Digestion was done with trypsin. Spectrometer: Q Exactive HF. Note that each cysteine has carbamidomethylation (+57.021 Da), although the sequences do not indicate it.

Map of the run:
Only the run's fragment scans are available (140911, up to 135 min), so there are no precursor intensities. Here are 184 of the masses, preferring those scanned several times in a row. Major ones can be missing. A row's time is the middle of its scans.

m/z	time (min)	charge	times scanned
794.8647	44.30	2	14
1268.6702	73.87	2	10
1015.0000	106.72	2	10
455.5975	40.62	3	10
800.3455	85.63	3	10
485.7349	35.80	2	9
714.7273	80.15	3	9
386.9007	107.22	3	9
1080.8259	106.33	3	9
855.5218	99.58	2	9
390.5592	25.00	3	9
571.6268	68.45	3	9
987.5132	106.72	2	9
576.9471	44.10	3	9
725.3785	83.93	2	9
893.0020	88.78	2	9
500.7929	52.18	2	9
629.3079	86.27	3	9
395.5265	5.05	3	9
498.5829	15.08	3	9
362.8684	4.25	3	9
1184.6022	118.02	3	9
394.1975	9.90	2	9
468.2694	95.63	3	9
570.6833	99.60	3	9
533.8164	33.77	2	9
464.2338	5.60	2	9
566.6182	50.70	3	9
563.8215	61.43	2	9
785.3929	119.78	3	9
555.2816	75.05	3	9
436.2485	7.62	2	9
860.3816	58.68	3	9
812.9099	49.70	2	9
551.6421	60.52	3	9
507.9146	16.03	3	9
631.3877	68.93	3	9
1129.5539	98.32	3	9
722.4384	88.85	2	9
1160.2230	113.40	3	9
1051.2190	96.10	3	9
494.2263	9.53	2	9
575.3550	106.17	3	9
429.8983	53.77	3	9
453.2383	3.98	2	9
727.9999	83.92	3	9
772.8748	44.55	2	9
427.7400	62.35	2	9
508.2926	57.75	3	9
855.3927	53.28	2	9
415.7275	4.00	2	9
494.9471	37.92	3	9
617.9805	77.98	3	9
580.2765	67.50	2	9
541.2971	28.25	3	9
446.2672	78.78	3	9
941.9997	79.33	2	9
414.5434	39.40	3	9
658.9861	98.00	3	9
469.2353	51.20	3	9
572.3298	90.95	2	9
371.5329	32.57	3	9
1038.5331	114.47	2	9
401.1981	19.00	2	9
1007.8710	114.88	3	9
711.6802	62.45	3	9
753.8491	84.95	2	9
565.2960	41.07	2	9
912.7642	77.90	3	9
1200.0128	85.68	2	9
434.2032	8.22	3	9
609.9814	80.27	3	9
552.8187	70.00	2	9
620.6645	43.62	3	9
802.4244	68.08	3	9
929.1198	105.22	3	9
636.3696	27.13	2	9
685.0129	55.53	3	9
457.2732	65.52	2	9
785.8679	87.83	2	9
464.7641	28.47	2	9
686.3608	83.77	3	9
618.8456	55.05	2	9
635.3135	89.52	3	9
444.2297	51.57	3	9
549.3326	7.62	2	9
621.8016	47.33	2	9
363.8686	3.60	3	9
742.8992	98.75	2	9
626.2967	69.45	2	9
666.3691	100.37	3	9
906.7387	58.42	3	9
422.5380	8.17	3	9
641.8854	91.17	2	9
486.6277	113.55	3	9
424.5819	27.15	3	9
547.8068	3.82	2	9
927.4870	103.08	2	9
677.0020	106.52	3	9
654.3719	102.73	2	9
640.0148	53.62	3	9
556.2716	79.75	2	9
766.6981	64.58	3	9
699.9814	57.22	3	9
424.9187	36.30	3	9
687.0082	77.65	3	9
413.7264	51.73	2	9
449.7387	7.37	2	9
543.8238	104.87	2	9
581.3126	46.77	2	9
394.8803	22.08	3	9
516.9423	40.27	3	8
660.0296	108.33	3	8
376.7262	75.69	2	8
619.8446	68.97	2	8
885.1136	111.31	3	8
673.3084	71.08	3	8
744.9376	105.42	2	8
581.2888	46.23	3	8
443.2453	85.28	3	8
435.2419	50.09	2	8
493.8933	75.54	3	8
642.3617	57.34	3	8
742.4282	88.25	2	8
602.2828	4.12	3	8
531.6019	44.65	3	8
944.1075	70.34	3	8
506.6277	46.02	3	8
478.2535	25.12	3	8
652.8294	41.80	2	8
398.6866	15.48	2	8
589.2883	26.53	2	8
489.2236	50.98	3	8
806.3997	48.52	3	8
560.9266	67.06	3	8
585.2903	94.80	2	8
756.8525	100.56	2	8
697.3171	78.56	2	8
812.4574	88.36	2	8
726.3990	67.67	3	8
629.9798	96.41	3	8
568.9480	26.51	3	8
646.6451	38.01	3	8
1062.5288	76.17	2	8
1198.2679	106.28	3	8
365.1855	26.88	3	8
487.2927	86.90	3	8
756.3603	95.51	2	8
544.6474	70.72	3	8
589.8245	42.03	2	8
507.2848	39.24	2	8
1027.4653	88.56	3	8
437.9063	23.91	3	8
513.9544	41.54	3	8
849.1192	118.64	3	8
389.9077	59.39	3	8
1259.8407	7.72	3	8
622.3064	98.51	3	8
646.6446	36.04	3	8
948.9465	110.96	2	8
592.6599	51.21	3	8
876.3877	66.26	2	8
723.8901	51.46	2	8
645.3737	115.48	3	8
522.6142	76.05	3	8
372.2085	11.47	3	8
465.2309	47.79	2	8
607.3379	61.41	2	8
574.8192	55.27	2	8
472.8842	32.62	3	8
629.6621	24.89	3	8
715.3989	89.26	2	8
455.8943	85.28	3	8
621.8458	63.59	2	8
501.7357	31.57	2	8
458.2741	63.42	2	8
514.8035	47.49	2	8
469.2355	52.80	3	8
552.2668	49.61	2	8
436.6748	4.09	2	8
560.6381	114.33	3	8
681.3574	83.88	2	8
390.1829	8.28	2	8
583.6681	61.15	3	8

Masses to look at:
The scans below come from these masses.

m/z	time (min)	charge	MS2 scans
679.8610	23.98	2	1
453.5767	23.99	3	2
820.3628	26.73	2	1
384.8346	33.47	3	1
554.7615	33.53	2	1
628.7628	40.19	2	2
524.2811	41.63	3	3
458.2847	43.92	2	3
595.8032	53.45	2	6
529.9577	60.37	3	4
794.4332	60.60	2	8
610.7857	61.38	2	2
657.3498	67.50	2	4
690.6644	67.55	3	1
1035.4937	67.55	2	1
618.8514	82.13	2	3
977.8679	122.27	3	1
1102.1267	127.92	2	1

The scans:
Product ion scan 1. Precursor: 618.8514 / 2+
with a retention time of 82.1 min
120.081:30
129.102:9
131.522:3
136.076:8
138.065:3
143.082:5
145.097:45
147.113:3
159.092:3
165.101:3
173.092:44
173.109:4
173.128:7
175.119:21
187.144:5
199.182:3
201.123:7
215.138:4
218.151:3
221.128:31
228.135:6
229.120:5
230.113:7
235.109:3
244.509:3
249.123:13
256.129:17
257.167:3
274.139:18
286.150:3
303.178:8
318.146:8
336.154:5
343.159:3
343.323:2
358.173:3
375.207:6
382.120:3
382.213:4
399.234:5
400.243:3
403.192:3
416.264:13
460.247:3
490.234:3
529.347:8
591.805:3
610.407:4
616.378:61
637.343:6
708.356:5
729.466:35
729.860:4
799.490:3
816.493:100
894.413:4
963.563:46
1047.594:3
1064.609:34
Ions assigned:
120.08,immonium F
145.10,a2
173.09,b2
173.13,int. SI-CO
175.12,y1
201.12,int. SI
221.13,int. TF-CO
235.11,int. FS
249.12,int. TF
256.13,b3-H2O
274.14,b3
286.15,y2-NH3
303.18,y2
318.15,int. TFS-H2O
336.15,int. TFS
399.23,y3-NH3
416.26,y3
490.23,b5-H2O
529.35,y4
616.38,y5
708.36,b7
729.47,y6
816.49,y7
963.56,y8
1064.61,y9
Candidate: TATFSISILQR
Chance of being right: 0.99

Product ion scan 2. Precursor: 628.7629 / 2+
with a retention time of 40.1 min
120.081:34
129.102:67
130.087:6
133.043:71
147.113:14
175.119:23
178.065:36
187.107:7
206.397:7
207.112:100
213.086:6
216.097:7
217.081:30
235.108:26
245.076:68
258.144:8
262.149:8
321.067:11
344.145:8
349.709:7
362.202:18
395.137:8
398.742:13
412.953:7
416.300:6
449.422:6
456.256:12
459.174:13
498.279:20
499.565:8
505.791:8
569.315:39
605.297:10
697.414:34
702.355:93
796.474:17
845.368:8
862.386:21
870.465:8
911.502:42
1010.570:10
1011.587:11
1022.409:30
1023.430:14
Ions assigned:
120.08,immonium F
129.10,y1-H2O
130.09,y1-NH3
133.04,immonium C(cam)
147.11,y1
207.11,a2
235.11,b2
258.14,y2-NH3
362.20,y3
395.14,b3
605.30,y5
702.36,y6
845.37,y7-NH3
862.39,y7
1022.41,y8
Candidate: SFCCPGWSQK
Chance of being right: 0.99

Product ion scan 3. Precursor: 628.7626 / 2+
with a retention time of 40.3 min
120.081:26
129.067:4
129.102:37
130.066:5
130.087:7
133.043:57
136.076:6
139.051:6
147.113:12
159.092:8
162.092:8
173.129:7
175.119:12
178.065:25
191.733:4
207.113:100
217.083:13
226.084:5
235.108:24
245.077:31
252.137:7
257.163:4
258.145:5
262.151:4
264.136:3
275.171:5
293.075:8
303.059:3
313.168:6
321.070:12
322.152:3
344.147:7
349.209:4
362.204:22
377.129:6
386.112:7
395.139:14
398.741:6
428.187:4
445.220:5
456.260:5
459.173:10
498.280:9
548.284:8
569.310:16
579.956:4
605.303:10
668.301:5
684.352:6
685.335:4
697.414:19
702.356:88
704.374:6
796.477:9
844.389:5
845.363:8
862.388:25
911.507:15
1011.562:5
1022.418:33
Same precursor as scan 2 and at about the same time. Recurring here: that scan's b2, b3, y1, y3, y5, y6, y7 and y8.
Ions assigned:
120.08,immonium F
129.10,y1-H2O
130.09,y1-NH3
133.04,immonium C(cam)
147.11,y1
159.09,immonium W
207.11,a2
235.11,b2
257.16,y2-H2O
258.15,y2-NH3
275.17,y2
293.08,int. CC-CO
321.07,int. CC
362.20,y3
377.13,b3-H2O
395.14,b3
548.28,y4
605.30,y5
684.35,y6-H2O
685.34,y6-NH3
702.36,y6
845.36,y7-NH3
862.39,y7
1022.42,y8
Candidate: SFCCPGWSQK
Chance of being right: 0.99

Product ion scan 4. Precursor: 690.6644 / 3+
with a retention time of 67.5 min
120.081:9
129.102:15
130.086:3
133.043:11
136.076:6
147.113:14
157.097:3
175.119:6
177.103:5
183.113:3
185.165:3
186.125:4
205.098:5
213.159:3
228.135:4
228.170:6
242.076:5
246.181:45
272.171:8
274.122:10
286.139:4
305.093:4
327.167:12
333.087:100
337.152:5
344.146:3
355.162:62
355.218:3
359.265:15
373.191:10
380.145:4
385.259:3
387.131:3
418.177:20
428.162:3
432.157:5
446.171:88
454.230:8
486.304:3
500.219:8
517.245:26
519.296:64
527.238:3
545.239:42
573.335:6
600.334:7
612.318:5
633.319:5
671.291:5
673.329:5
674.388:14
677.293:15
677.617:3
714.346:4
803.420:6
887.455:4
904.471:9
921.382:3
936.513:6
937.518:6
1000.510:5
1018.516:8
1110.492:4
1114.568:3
Ions assigned:
120.08,immonium F
133.04,immonium C(cam)
175.12,y1
177.10,a2
205.10,b2
228.14,y4-NH3²⁺
272.17,y2
385.26,y3
573.34,y5
674.39,y6
803.42,y7
887.46,y8-NH3
904.47,y8
921.38,b9-H2O
1000.51,y9-H2O
1018.52,y9
1114.57,y10-NH3
Candidate: GFTCSTGEVLNTETTSIPR
Chance of being right: 0.90

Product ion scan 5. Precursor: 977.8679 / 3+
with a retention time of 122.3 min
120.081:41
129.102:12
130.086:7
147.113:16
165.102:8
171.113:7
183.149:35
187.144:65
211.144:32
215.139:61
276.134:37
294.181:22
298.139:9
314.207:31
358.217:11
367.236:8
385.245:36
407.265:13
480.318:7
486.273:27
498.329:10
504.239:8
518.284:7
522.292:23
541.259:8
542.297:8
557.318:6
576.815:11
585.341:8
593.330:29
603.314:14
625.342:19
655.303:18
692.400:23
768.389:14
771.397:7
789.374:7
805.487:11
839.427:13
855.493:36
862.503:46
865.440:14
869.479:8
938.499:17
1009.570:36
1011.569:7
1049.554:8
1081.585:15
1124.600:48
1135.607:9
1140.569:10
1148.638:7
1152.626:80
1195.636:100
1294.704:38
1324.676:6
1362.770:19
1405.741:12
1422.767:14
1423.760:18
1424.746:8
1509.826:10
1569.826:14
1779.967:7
Ions assigned:
120.08,immonium F
129.10,y1-H2O
130.09,y1-NH3
147.11,y1
171.11,int. VA
183.15,int. PI-CO
187.14,a2
211.14,int. PI
215.14,b2
276.13,int. FQ
294.18,y2
298.14,int. PEA
314.21,b3
367.24,b4-H2O
385.25,b4
407.27,y3
480.32,b5-H2O
486.27,int. PIFQ
498.33,b5
522.29,y4
576.82,b11²⁺
585.34,int. PIFQV
593.33,y5
625.34,b12²⁺
692.40,y6
805.49,y7
855.49,b8
862.50,y8
1009.57,y9
1081.59,b10
1124.60,y10
1135.61,b11-NH3
1152.63,b11
1195.64,y11
1294.70,y12
1362.77,b13
1405.74,y13-NH3
1422.77,y13
1423.76,y13 M+1
1509.83,b14
1569.83,y14
1779.97,y16
Candidate: TIVAINKDPEAPIFQVADFGLVADLFK
Chance of being right: 0.99

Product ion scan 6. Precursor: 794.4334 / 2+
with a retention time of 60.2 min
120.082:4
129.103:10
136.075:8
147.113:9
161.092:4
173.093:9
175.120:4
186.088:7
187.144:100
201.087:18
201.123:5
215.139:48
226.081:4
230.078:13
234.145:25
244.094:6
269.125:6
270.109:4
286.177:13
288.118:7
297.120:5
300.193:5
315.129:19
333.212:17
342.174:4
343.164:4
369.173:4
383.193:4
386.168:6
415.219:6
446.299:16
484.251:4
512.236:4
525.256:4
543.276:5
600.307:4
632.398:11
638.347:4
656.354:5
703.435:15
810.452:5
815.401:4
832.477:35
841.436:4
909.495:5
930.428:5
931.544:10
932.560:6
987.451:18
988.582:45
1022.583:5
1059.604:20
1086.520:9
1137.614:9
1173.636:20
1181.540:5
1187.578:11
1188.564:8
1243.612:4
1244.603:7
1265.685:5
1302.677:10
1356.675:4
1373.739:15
Ions assigned:
129.10,y1-H2O
147.11,y1
173.09,int. AE-CO
186.09,int. NA
187.14,a2
201.09,int. AE
201.12,int. LS
215.14,b2
226.08,int. EN-H2O
234.15,y2
244.09,int. EN
270.11,int. EAS-H2O
286.18,b3
288.12,int. EAS
297.12,int. AEN-H2O
300.19,int. VLS
315.13,int. AEN
386.17,int. AENA
415.22,b4
446.30,y4
512.24,b5-NH3
600.31,b6
632.40,y6
703.44,y7
832.48,y8
931.54,y9
988.58,y10
1059.60,y11
1173.64,y12
1302.68,y13
1373.74,y14
Candidate: TIAENAGVEASVVLSK
Chance of being right: 0.98

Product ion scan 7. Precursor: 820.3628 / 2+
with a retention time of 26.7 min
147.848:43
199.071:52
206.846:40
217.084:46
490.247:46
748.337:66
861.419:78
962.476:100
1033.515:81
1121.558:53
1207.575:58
Ions assigned:
199.07,b2-H2O
217.08,b2
490.25,y4
748.34,y6
861.42,y7
962.48,y8
1033.52,y9
1207.58,y11
Candidate: ESTDSSATIEEEDVK
Chance of being right: 0.99

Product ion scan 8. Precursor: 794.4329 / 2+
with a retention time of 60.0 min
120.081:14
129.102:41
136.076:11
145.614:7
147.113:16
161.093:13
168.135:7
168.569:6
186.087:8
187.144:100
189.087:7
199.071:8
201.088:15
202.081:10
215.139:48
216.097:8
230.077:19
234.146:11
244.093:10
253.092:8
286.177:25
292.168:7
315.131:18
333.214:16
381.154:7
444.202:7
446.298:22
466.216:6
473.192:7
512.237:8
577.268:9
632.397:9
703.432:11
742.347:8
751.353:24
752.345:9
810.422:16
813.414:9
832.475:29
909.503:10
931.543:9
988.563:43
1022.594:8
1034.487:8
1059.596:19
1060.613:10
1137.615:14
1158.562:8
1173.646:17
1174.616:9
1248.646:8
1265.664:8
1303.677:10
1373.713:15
Same precursor as scan 6 and at about the same time. The peaks in common include that scan's y6, y7, y8, y9, y10, y11, y12 and y14.
Ions assigned:
129.10,y1-H2O
147.11,y1
186.09,int. NA
187.14,a2
201.09,int. AE
215.14,b2
216.10,int. EN-CO
234.15,y2
244.09,int. EN
286.18,b3
315.13,int. AEN
446.30,y4
512.24,b5-NH3
632.40,y6
703.43,y7
832.48,y8
931.54,y9
988.56,y10
1059.60,y11
1173.65,y12
1373.71,y14
Candidate: TIAENAGVEASVVLSK
Chance of being right: 0.98

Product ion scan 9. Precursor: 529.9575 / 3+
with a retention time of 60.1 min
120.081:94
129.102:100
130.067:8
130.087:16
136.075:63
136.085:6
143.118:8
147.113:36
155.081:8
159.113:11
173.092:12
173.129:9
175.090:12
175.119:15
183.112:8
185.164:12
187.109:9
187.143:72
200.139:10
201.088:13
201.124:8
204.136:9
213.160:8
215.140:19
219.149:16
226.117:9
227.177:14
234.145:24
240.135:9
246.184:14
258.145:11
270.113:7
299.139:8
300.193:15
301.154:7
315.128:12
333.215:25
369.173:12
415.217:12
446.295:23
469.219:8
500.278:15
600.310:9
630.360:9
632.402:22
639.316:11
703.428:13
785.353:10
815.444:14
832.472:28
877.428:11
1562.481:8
Same neutral mass as scan 8, at another charge and at about the same time. The peaks in common include that scan's b2, y1, y2, y4, y6, y7 and y8.
Ions assigned:
129.10,y1-H2O
130.09,y1-NH3
147.11,y1
187.14,a2
215.14,b2
234.15,y2
240.14,int. ASV-H2O
258.15,int. ASV
300.19,int. VLS
315.13,int. AEN
415.22,b4
446.30,y4
600.31,b6
632.40,y6
639.32,b7-H2O
703.43,y7
815.44,y8-NH3
832.47,y8
Candidate: TIAENAGVEASVVLSK
Chance of being right: 0.98

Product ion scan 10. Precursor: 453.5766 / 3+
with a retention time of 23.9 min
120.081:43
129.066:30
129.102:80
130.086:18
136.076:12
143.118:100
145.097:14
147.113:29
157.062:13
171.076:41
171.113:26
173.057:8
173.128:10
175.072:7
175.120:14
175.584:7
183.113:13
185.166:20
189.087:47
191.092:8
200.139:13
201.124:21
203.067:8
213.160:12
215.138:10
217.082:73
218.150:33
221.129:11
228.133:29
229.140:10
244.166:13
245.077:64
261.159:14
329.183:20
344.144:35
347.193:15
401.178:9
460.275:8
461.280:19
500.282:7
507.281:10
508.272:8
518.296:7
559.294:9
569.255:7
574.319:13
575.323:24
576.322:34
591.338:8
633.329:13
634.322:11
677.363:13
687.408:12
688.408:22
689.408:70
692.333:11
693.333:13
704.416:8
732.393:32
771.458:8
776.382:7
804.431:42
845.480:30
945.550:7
Ions assigned:
129.10,y1-H2O
130.09,y1-NH3
143.12,a2
147.11,y1
171.11,b2
261.16,y2
500.28,y4-H2O
518.30,y4
633.33,y5
732.39,y6
845.48,y7
Candidate: AVDEVLVDEKNK
Chance of being right: 0.99

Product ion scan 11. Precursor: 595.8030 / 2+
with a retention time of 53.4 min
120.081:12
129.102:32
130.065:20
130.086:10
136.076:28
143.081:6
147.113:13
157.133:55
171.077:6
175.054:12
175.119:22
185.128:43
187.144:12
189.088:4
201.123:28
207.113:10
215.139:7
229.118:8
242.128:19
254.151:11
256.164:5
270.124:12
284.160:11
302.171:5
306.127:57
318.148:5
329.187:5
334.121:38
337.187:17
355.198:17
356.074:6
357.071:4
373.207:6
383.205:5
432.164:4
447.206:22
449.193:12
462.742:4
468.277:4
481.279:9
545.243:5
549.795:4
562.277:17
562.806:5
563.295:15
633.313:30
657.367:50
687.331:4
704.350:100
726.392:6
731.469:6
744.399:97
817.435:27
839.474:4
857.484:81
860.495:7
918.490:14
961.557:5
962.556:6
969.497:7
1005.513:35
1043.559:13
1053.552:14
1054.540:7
Ions assigned:
175.12,y1
270.12,b2-CH4SO
306.13,a2
329.19,y6²⁺
334.12,b2
383.21,b3-CH4SO
447.21,b3
657.37,y6
726.39,y7-H2O
744.40,y7
839.47,y8-H2O
857.48,y8
1043.56,y9
Candidate: M(ox)WLSPNGTIR
Chance of being right: 0.99
Likely interfering peptide: ALSTIAALCNR (2+, m/z 595.32): b2 185.13, b4 373.21, y3 449.19, y4 562.28, y5 633.31, y6 704.35, y7 817.44, y9 1005.51

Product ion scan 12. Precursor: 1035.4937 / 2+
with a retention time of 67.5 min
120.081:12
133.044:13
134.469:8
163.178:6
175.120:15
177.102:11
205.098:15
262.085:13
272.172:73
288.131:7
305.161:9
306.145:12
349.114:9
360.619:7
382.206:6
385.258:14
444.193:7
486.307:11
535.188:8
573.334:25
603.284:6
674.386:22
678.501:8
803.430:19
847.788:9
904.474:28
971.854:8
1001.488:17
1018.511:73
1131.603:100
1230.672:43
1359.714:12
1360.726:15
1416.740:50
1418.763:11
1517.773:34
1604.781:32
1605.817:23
Same neutral mass as scan 4, in a different charge state and at about the same time. Shared peaks include scan 4's y1, y2, y3, y5, y6, y7, y8 and y9.
Ions assigned:
120.08,immonium F
133.04,immonium C(cam)
175.12,y1
177.10,a2
205.10,b2
262.09,int. TC
272.17,y2
288.13,b3-H2O
306.15,b3
385.26,y3
573.33,y5
674.39,y6
803.43,y7
904.47,y8
1001.49,y9-NH3
1018.51,y9
1131.60,y10
1230.67,y11
1359.71,y12
1360.73,y12 M+1
1416.74,y13
1517.77,y14
Candidate: GFTCSTGEVLNTETTSIPR
Chance of being right: 0.99

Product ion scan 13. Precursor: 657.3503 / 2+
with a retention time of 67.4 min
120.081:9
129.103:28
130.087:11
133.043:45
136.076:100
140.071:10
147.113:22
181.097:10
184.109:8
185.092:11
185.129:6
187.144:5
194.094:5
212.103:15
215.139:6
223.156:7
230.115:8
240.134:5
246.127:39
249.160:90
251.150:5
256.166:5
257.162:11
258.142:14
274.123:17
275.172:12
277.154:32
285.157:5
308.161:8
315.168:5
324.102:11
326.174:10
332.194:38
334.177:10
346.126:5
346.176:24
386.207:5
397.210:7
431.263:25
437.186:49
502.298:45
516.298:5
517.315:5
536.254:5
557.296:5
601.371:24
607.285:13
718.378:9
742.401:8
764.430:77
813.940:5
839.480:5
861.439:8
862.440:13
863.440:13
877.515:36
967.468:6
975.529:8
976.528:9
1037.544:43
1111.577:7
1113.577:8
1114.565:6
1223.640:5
Ions assigned:
129.10,y1-H2O
130.09,y1-NH3
133.04,immonium C(cam)
136.08,immonium Y
147.11,y1
246.13,int. CI-CO
249.16,a2
257.16,y2-H2O
258.14,y2-NH3
274.12,int. CI
275.17,y2
277.15,b2
285.16,int. VGQ
315.17,y3-NH3
324.10,int. YC
332.19,y3
334.18,int. YVA
431.26,y4
437.19,b3
502.30,y5
536.25,int. CIYV
601.37,y6
764.43,y7
877.52,y8
1037.54,y9
Candidate: LYCIYVAVGQK
Chance of being right: 0.99

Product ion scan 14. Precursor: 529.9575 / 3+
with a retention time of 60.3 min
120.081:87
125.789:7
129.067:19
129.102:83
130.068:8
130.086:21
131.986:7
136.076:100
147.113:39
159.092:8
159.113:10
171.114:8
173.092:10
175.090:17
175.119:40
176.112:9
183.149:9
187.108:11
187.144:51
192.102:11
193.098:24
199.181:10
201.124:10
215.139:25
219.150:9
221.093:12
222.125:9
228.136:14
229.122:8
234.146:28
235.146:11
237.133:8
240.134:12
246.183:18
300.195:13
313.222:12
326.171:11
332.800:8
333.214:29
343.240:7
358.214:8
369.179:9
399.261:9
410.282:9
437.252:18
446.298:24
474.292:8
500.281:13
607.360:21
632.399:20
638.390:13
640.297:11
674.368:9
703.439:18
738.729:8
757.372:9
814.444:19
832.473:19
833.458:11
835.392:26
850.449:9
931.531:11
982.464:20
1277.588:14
Same precursor as scan 9 and at about the same time. Recurring here: that scan's b2, y1, y2, y4, y6, y7 and y8.
Ions assigned:
129.10,y1-H2O
130.09,y1-NH3
147.11,y1
187.14,a2
215.14,b2
228.14,int. AGV
234.15,y2
235.15,y2 M+1
300.20,int. VLS
399.26,int. SVVL
446.30,y4
632.40,y6
640.30,b7-NH3
703.44,y7
832.47,y8
Candidate: TIAENAGVEASVVLSK
Chance of being right: 0.98

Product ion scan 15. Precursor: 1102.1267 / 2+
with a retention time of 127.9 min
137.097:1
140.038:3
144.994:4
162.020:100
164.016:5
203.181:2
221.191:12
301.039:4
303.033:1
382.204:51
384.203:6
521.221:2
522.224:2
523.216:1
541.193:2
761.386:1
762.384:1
Ions assigned: -
Candidate: unidentified

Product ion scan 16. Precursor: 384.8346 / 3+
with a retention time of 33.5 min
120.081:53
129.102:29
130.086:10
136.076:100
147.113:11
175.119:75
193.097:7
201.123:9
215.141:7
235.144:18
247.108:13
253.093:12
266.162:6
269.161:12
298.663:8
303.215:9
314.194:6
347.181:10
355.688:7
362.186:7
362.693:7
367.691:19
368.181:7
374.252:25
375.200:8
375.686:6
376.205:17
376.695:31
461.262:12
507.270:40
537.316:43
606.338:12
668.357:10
Ions assigned: -
Candidate: unidentified

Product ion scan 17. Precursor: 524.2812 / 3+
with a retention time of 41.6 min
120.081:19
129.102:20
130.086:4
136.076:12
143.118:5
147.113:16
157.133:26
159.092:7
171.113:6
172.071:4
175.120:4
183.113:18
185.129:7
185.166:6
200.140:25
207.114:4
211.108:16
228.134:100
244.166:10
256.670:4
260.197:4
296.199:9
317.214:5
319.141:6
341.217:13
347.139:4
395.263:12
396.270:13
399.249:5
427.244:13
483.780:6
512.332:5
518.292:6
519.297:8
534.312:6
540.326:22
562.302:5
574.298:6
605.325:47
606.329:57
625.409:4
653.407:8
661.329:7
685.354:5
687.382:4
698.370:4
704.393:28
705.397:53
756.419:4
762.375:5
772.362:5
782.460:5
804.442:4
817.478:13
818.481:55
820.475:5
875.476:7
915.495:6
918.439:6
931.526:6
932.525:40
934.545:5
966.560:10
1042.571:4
Ions assigned:
129.10,y1-H2O
130.09,y1-NH3
147.11,y1
159.09,immonium W
244.17,y2
399.25,a4
427.24,b4
512.33,a5
540.33,b5
574.30,y5
653.41,b6
661.33,y6
772.36,y7-NH3
782.46,b7
918.44,y8
Candidate: GRNVIIEQSWGSPK
Chance of being right: 0.90

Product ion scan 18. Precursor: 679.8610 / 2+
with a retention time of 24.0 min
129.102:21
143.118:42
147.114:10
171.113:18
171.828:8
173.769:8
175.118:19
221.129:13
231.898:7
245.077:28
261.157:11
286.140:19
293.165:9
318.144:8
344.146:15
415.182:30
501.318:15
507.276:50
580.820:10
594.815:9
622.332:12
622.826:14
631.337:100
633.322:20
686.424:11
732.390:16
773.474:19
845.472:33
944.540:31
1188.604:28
Same neutral mass as scan 10, at another charge and at about the same time. The peaks in common include that scan's b2, y1, y2, y5, y6 and y7.
Ions assigned:
129.10,y1-H2O
143.12,a2
147.11,y1
171.11,b2
245.08,int. DE
261.16,y2
286.14,b3
344.15,int. VDE
415.18,b4
594.82,y10²⁺
633.32,y5
732.39,y6
845.47,y7
944.54,y8
1188.60,y10
Candidate: AVDEVLVDEKNK
Chance of being right: 0.99

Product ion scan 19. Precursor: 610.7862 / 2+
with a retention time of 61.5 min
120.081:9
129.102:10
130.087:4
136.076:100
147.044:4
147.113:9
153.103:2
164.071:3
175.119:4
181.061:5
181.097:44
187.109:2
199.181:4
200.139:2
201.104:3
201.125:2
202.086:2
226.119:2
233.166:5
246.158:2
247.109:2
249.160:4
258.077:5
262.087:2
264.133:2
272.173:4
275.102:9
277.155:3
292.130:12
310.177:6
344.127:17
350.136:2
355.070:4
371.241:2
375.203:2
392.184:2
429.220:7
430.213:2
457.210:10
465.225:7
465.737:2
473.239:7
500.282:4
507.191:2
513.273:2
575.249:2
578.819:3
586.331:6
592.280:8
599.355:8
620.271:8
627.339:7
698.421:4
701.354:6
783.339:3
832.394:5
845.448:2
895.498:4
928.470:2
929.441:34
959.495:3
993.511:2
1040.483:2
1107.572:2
Ions assigned:
129.10,y1-H2O
130.09,y1-NH3
136.08,immonium Y
147.11,y1
226.12,int. QP
249.16,int. LY-CO
264.13,a2
275.10,b2-NH3
277.16,int. LY
292.13,b2
310.18,y2
344.13,int. PMD
392.18,int. DLY
457.21,int. PMDL
465.23,y7²⁺
473.24,y3
586.33,y4
701.35,y5
783.34,int. PMDLYY
832.39,y6
929.44,y7
1040.48,y8-NH3
Candidate: YQPMDLYYK
Chance of being right: 0.99

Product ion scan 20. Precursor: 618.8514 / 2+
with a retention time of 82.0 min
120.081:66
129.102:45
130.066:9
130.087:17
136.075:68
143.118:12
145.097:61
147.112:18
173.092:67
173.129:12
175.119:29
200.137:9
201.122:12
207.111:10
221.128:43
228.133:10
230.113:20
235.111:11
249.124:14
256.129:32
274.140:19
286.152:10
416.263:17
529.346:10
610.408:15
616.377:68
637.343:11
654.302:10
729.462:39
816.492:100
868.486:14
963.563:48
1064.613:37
Same precursor as scan 1 and at about the same time. Recurring here: that scan's y1, y3, y4, y5, y6, y7, y8 and y9.
Ions assigned:
120.08,immonium F
145.10,a2
173.09,b2
173.13,int. SI-CO
175.12,y1
201.12,int. SI
221.13,int. TF-CO
249.12,int. TF
256.13,b3-H2O
274.14,b3
286.15,y2-NH3
416.26,y3
529.35,y4
616.38,y5
729.46,y6
816.49,y7
963.56,y8
1064.61,y9
Candidate: TATFSISILQR
Chance of being right: 0.99

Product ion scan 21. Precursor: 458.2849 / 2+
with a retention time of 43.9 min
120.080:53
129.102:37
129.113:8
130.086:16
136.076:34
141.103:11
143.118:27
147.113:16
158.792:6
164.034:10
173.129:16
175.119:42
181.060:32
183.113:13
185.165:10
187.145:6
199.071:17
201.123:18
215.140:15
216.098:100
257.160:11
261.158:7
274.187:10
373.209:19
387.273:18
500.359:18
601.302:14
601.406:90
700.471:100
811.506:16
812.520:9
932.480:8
Ions assigned:
129.11,immonium R
173.13,int. VT-CO
175.12,y1
183.11,int. VT-H2O
187.15,int. TL-CO
199.07,b2-NH3
201.12,int. VT
215.14,int. TL
216.10,b2
257.16,y2-NH3
274.19,y2
387.27,y3
500.36,y4
601.41,y5
700.47,y6
811.51,y7-NH3
Candidate: SQVTLLVR
Chance of being right: 0.99

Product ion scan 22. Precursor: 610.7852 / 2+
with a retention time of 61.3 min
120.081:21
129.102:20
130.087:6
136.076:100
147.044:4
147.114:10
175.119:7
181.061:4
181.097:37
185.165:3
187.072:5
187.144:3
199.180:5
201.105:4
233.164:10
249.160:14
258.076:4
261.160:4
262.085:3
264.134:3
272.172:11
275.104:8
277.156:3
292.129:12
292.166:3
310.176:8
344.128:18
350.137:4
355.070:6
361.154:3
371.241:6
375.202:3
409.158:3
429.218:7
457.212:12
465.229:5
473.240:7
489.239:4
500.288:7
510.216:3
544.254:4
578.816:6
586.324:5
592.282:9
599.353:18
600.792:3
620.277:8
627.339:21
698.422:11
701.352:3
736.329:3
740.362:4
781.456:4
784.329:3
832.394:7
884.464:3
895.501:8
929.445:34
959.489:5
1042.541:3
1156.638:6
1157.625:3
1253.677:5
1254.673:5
Same precursor as scan 19 and at about the same time. The peaks in common include scan 19's y1, y2, y3, y4, y5, y6, y7 and y7²⁺.
Ions assigned:
129.10,y1-H2O
130.09,y1-NH3
136.08,immonium Y
147.11,y1
264.13,a2
275.10,b2-NH3
292.13,b2
292.17,y2-H2O
310.18,y2
344.13,int. PMD
457.21,int. PMDL
465.23,y7²⁺
473.24,y3
586.32,y4
620.28,int. PMDLY
701.35,y5
832.39,y6
929.45,y7
Candidate: YQPMDLYYK
Chance of being right: 0.99

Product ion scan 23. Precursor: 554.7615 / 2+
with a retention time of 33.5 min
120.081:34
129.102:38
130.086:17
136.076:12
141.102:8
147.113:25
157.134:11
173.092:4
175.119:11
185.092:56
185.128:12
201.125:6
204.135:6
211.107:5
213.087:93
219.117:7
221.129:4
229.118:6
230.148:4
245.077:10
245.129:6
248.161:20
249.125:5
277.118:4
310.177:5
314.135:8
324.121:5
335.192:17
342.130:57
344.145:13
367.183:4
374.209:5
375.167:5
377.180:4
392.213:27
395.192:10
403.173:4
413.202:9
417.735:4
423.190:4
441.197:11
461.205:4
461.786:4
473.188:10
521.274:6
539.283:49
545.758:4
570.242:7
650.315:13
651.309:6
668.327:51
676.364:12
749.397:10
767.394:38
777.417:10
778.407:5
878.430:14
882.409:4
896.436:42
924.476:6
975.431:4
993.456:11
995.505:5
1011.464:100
Ions assigned:
120.08,immonium F
129.10,y1-H2O
130.09,y1-NH3
147.11,y1
185.09,a2
201.13,int. EV-CO
211.11,int. EV-H2O
213.09,b2
229.12,int. EV
230.15,y2-H2O
245.08,int. DE
248.16,y2
249.13,int. EF-CO
277.12,int. EF
314.14,a3
324.12,b3-H2O
335.19,y3
342.13,b3
344.15,int. DEV
392.21,y4
413.20,a4
423.19,b4-H2O
441.20,b4
473.19,int. DEVE
521.27,y5-H2O
539.28,y5
545.76,precursor-H2O²⁺
570.24,b5
650.32,y6-H2O
668.33,y6
767.39,y7
878.43,y8-H2O
896.44,y8
993.46,y9-H2O
1011.46,y9
Candidate: PDEVEFGSTK
Chance of being right: 0.99

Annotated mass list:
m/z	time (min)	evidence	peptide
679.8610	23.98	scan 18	AVDEVLVDEKNK
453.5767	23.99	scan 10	AVDEVLVDEKNK
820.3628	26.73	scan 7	ESTDSSATIEEEDVK
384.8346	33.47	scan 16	unassigned
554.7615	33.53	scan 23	PDEVEFGSTK
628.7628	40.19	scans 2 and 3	SFCCPGWSQK
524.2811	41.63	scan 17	GRNVIIEQSWGSPK
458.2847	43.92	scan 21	SQVTLLVR
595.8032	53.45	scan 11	M(ox)WLSPNGTIR
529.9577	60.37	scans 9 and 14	TIAENAGVEASVVLSK
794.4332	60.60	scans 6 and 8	TIAENAGVEASVVLSK
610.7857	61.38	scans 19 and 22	YQPMDLYYK
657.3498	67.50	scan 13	LYCIYVAVGQK
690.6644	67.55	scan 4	GFTCSTGEVLNTETTSIPR
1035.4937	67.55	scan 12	GFTCSTGEVLNTETTSIPR
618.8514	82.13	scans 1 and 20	TATFSISILQR
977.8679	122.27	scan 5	TIVAINKDPEAPIFQVADFGLVADLFK
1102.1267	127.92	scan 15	unassigned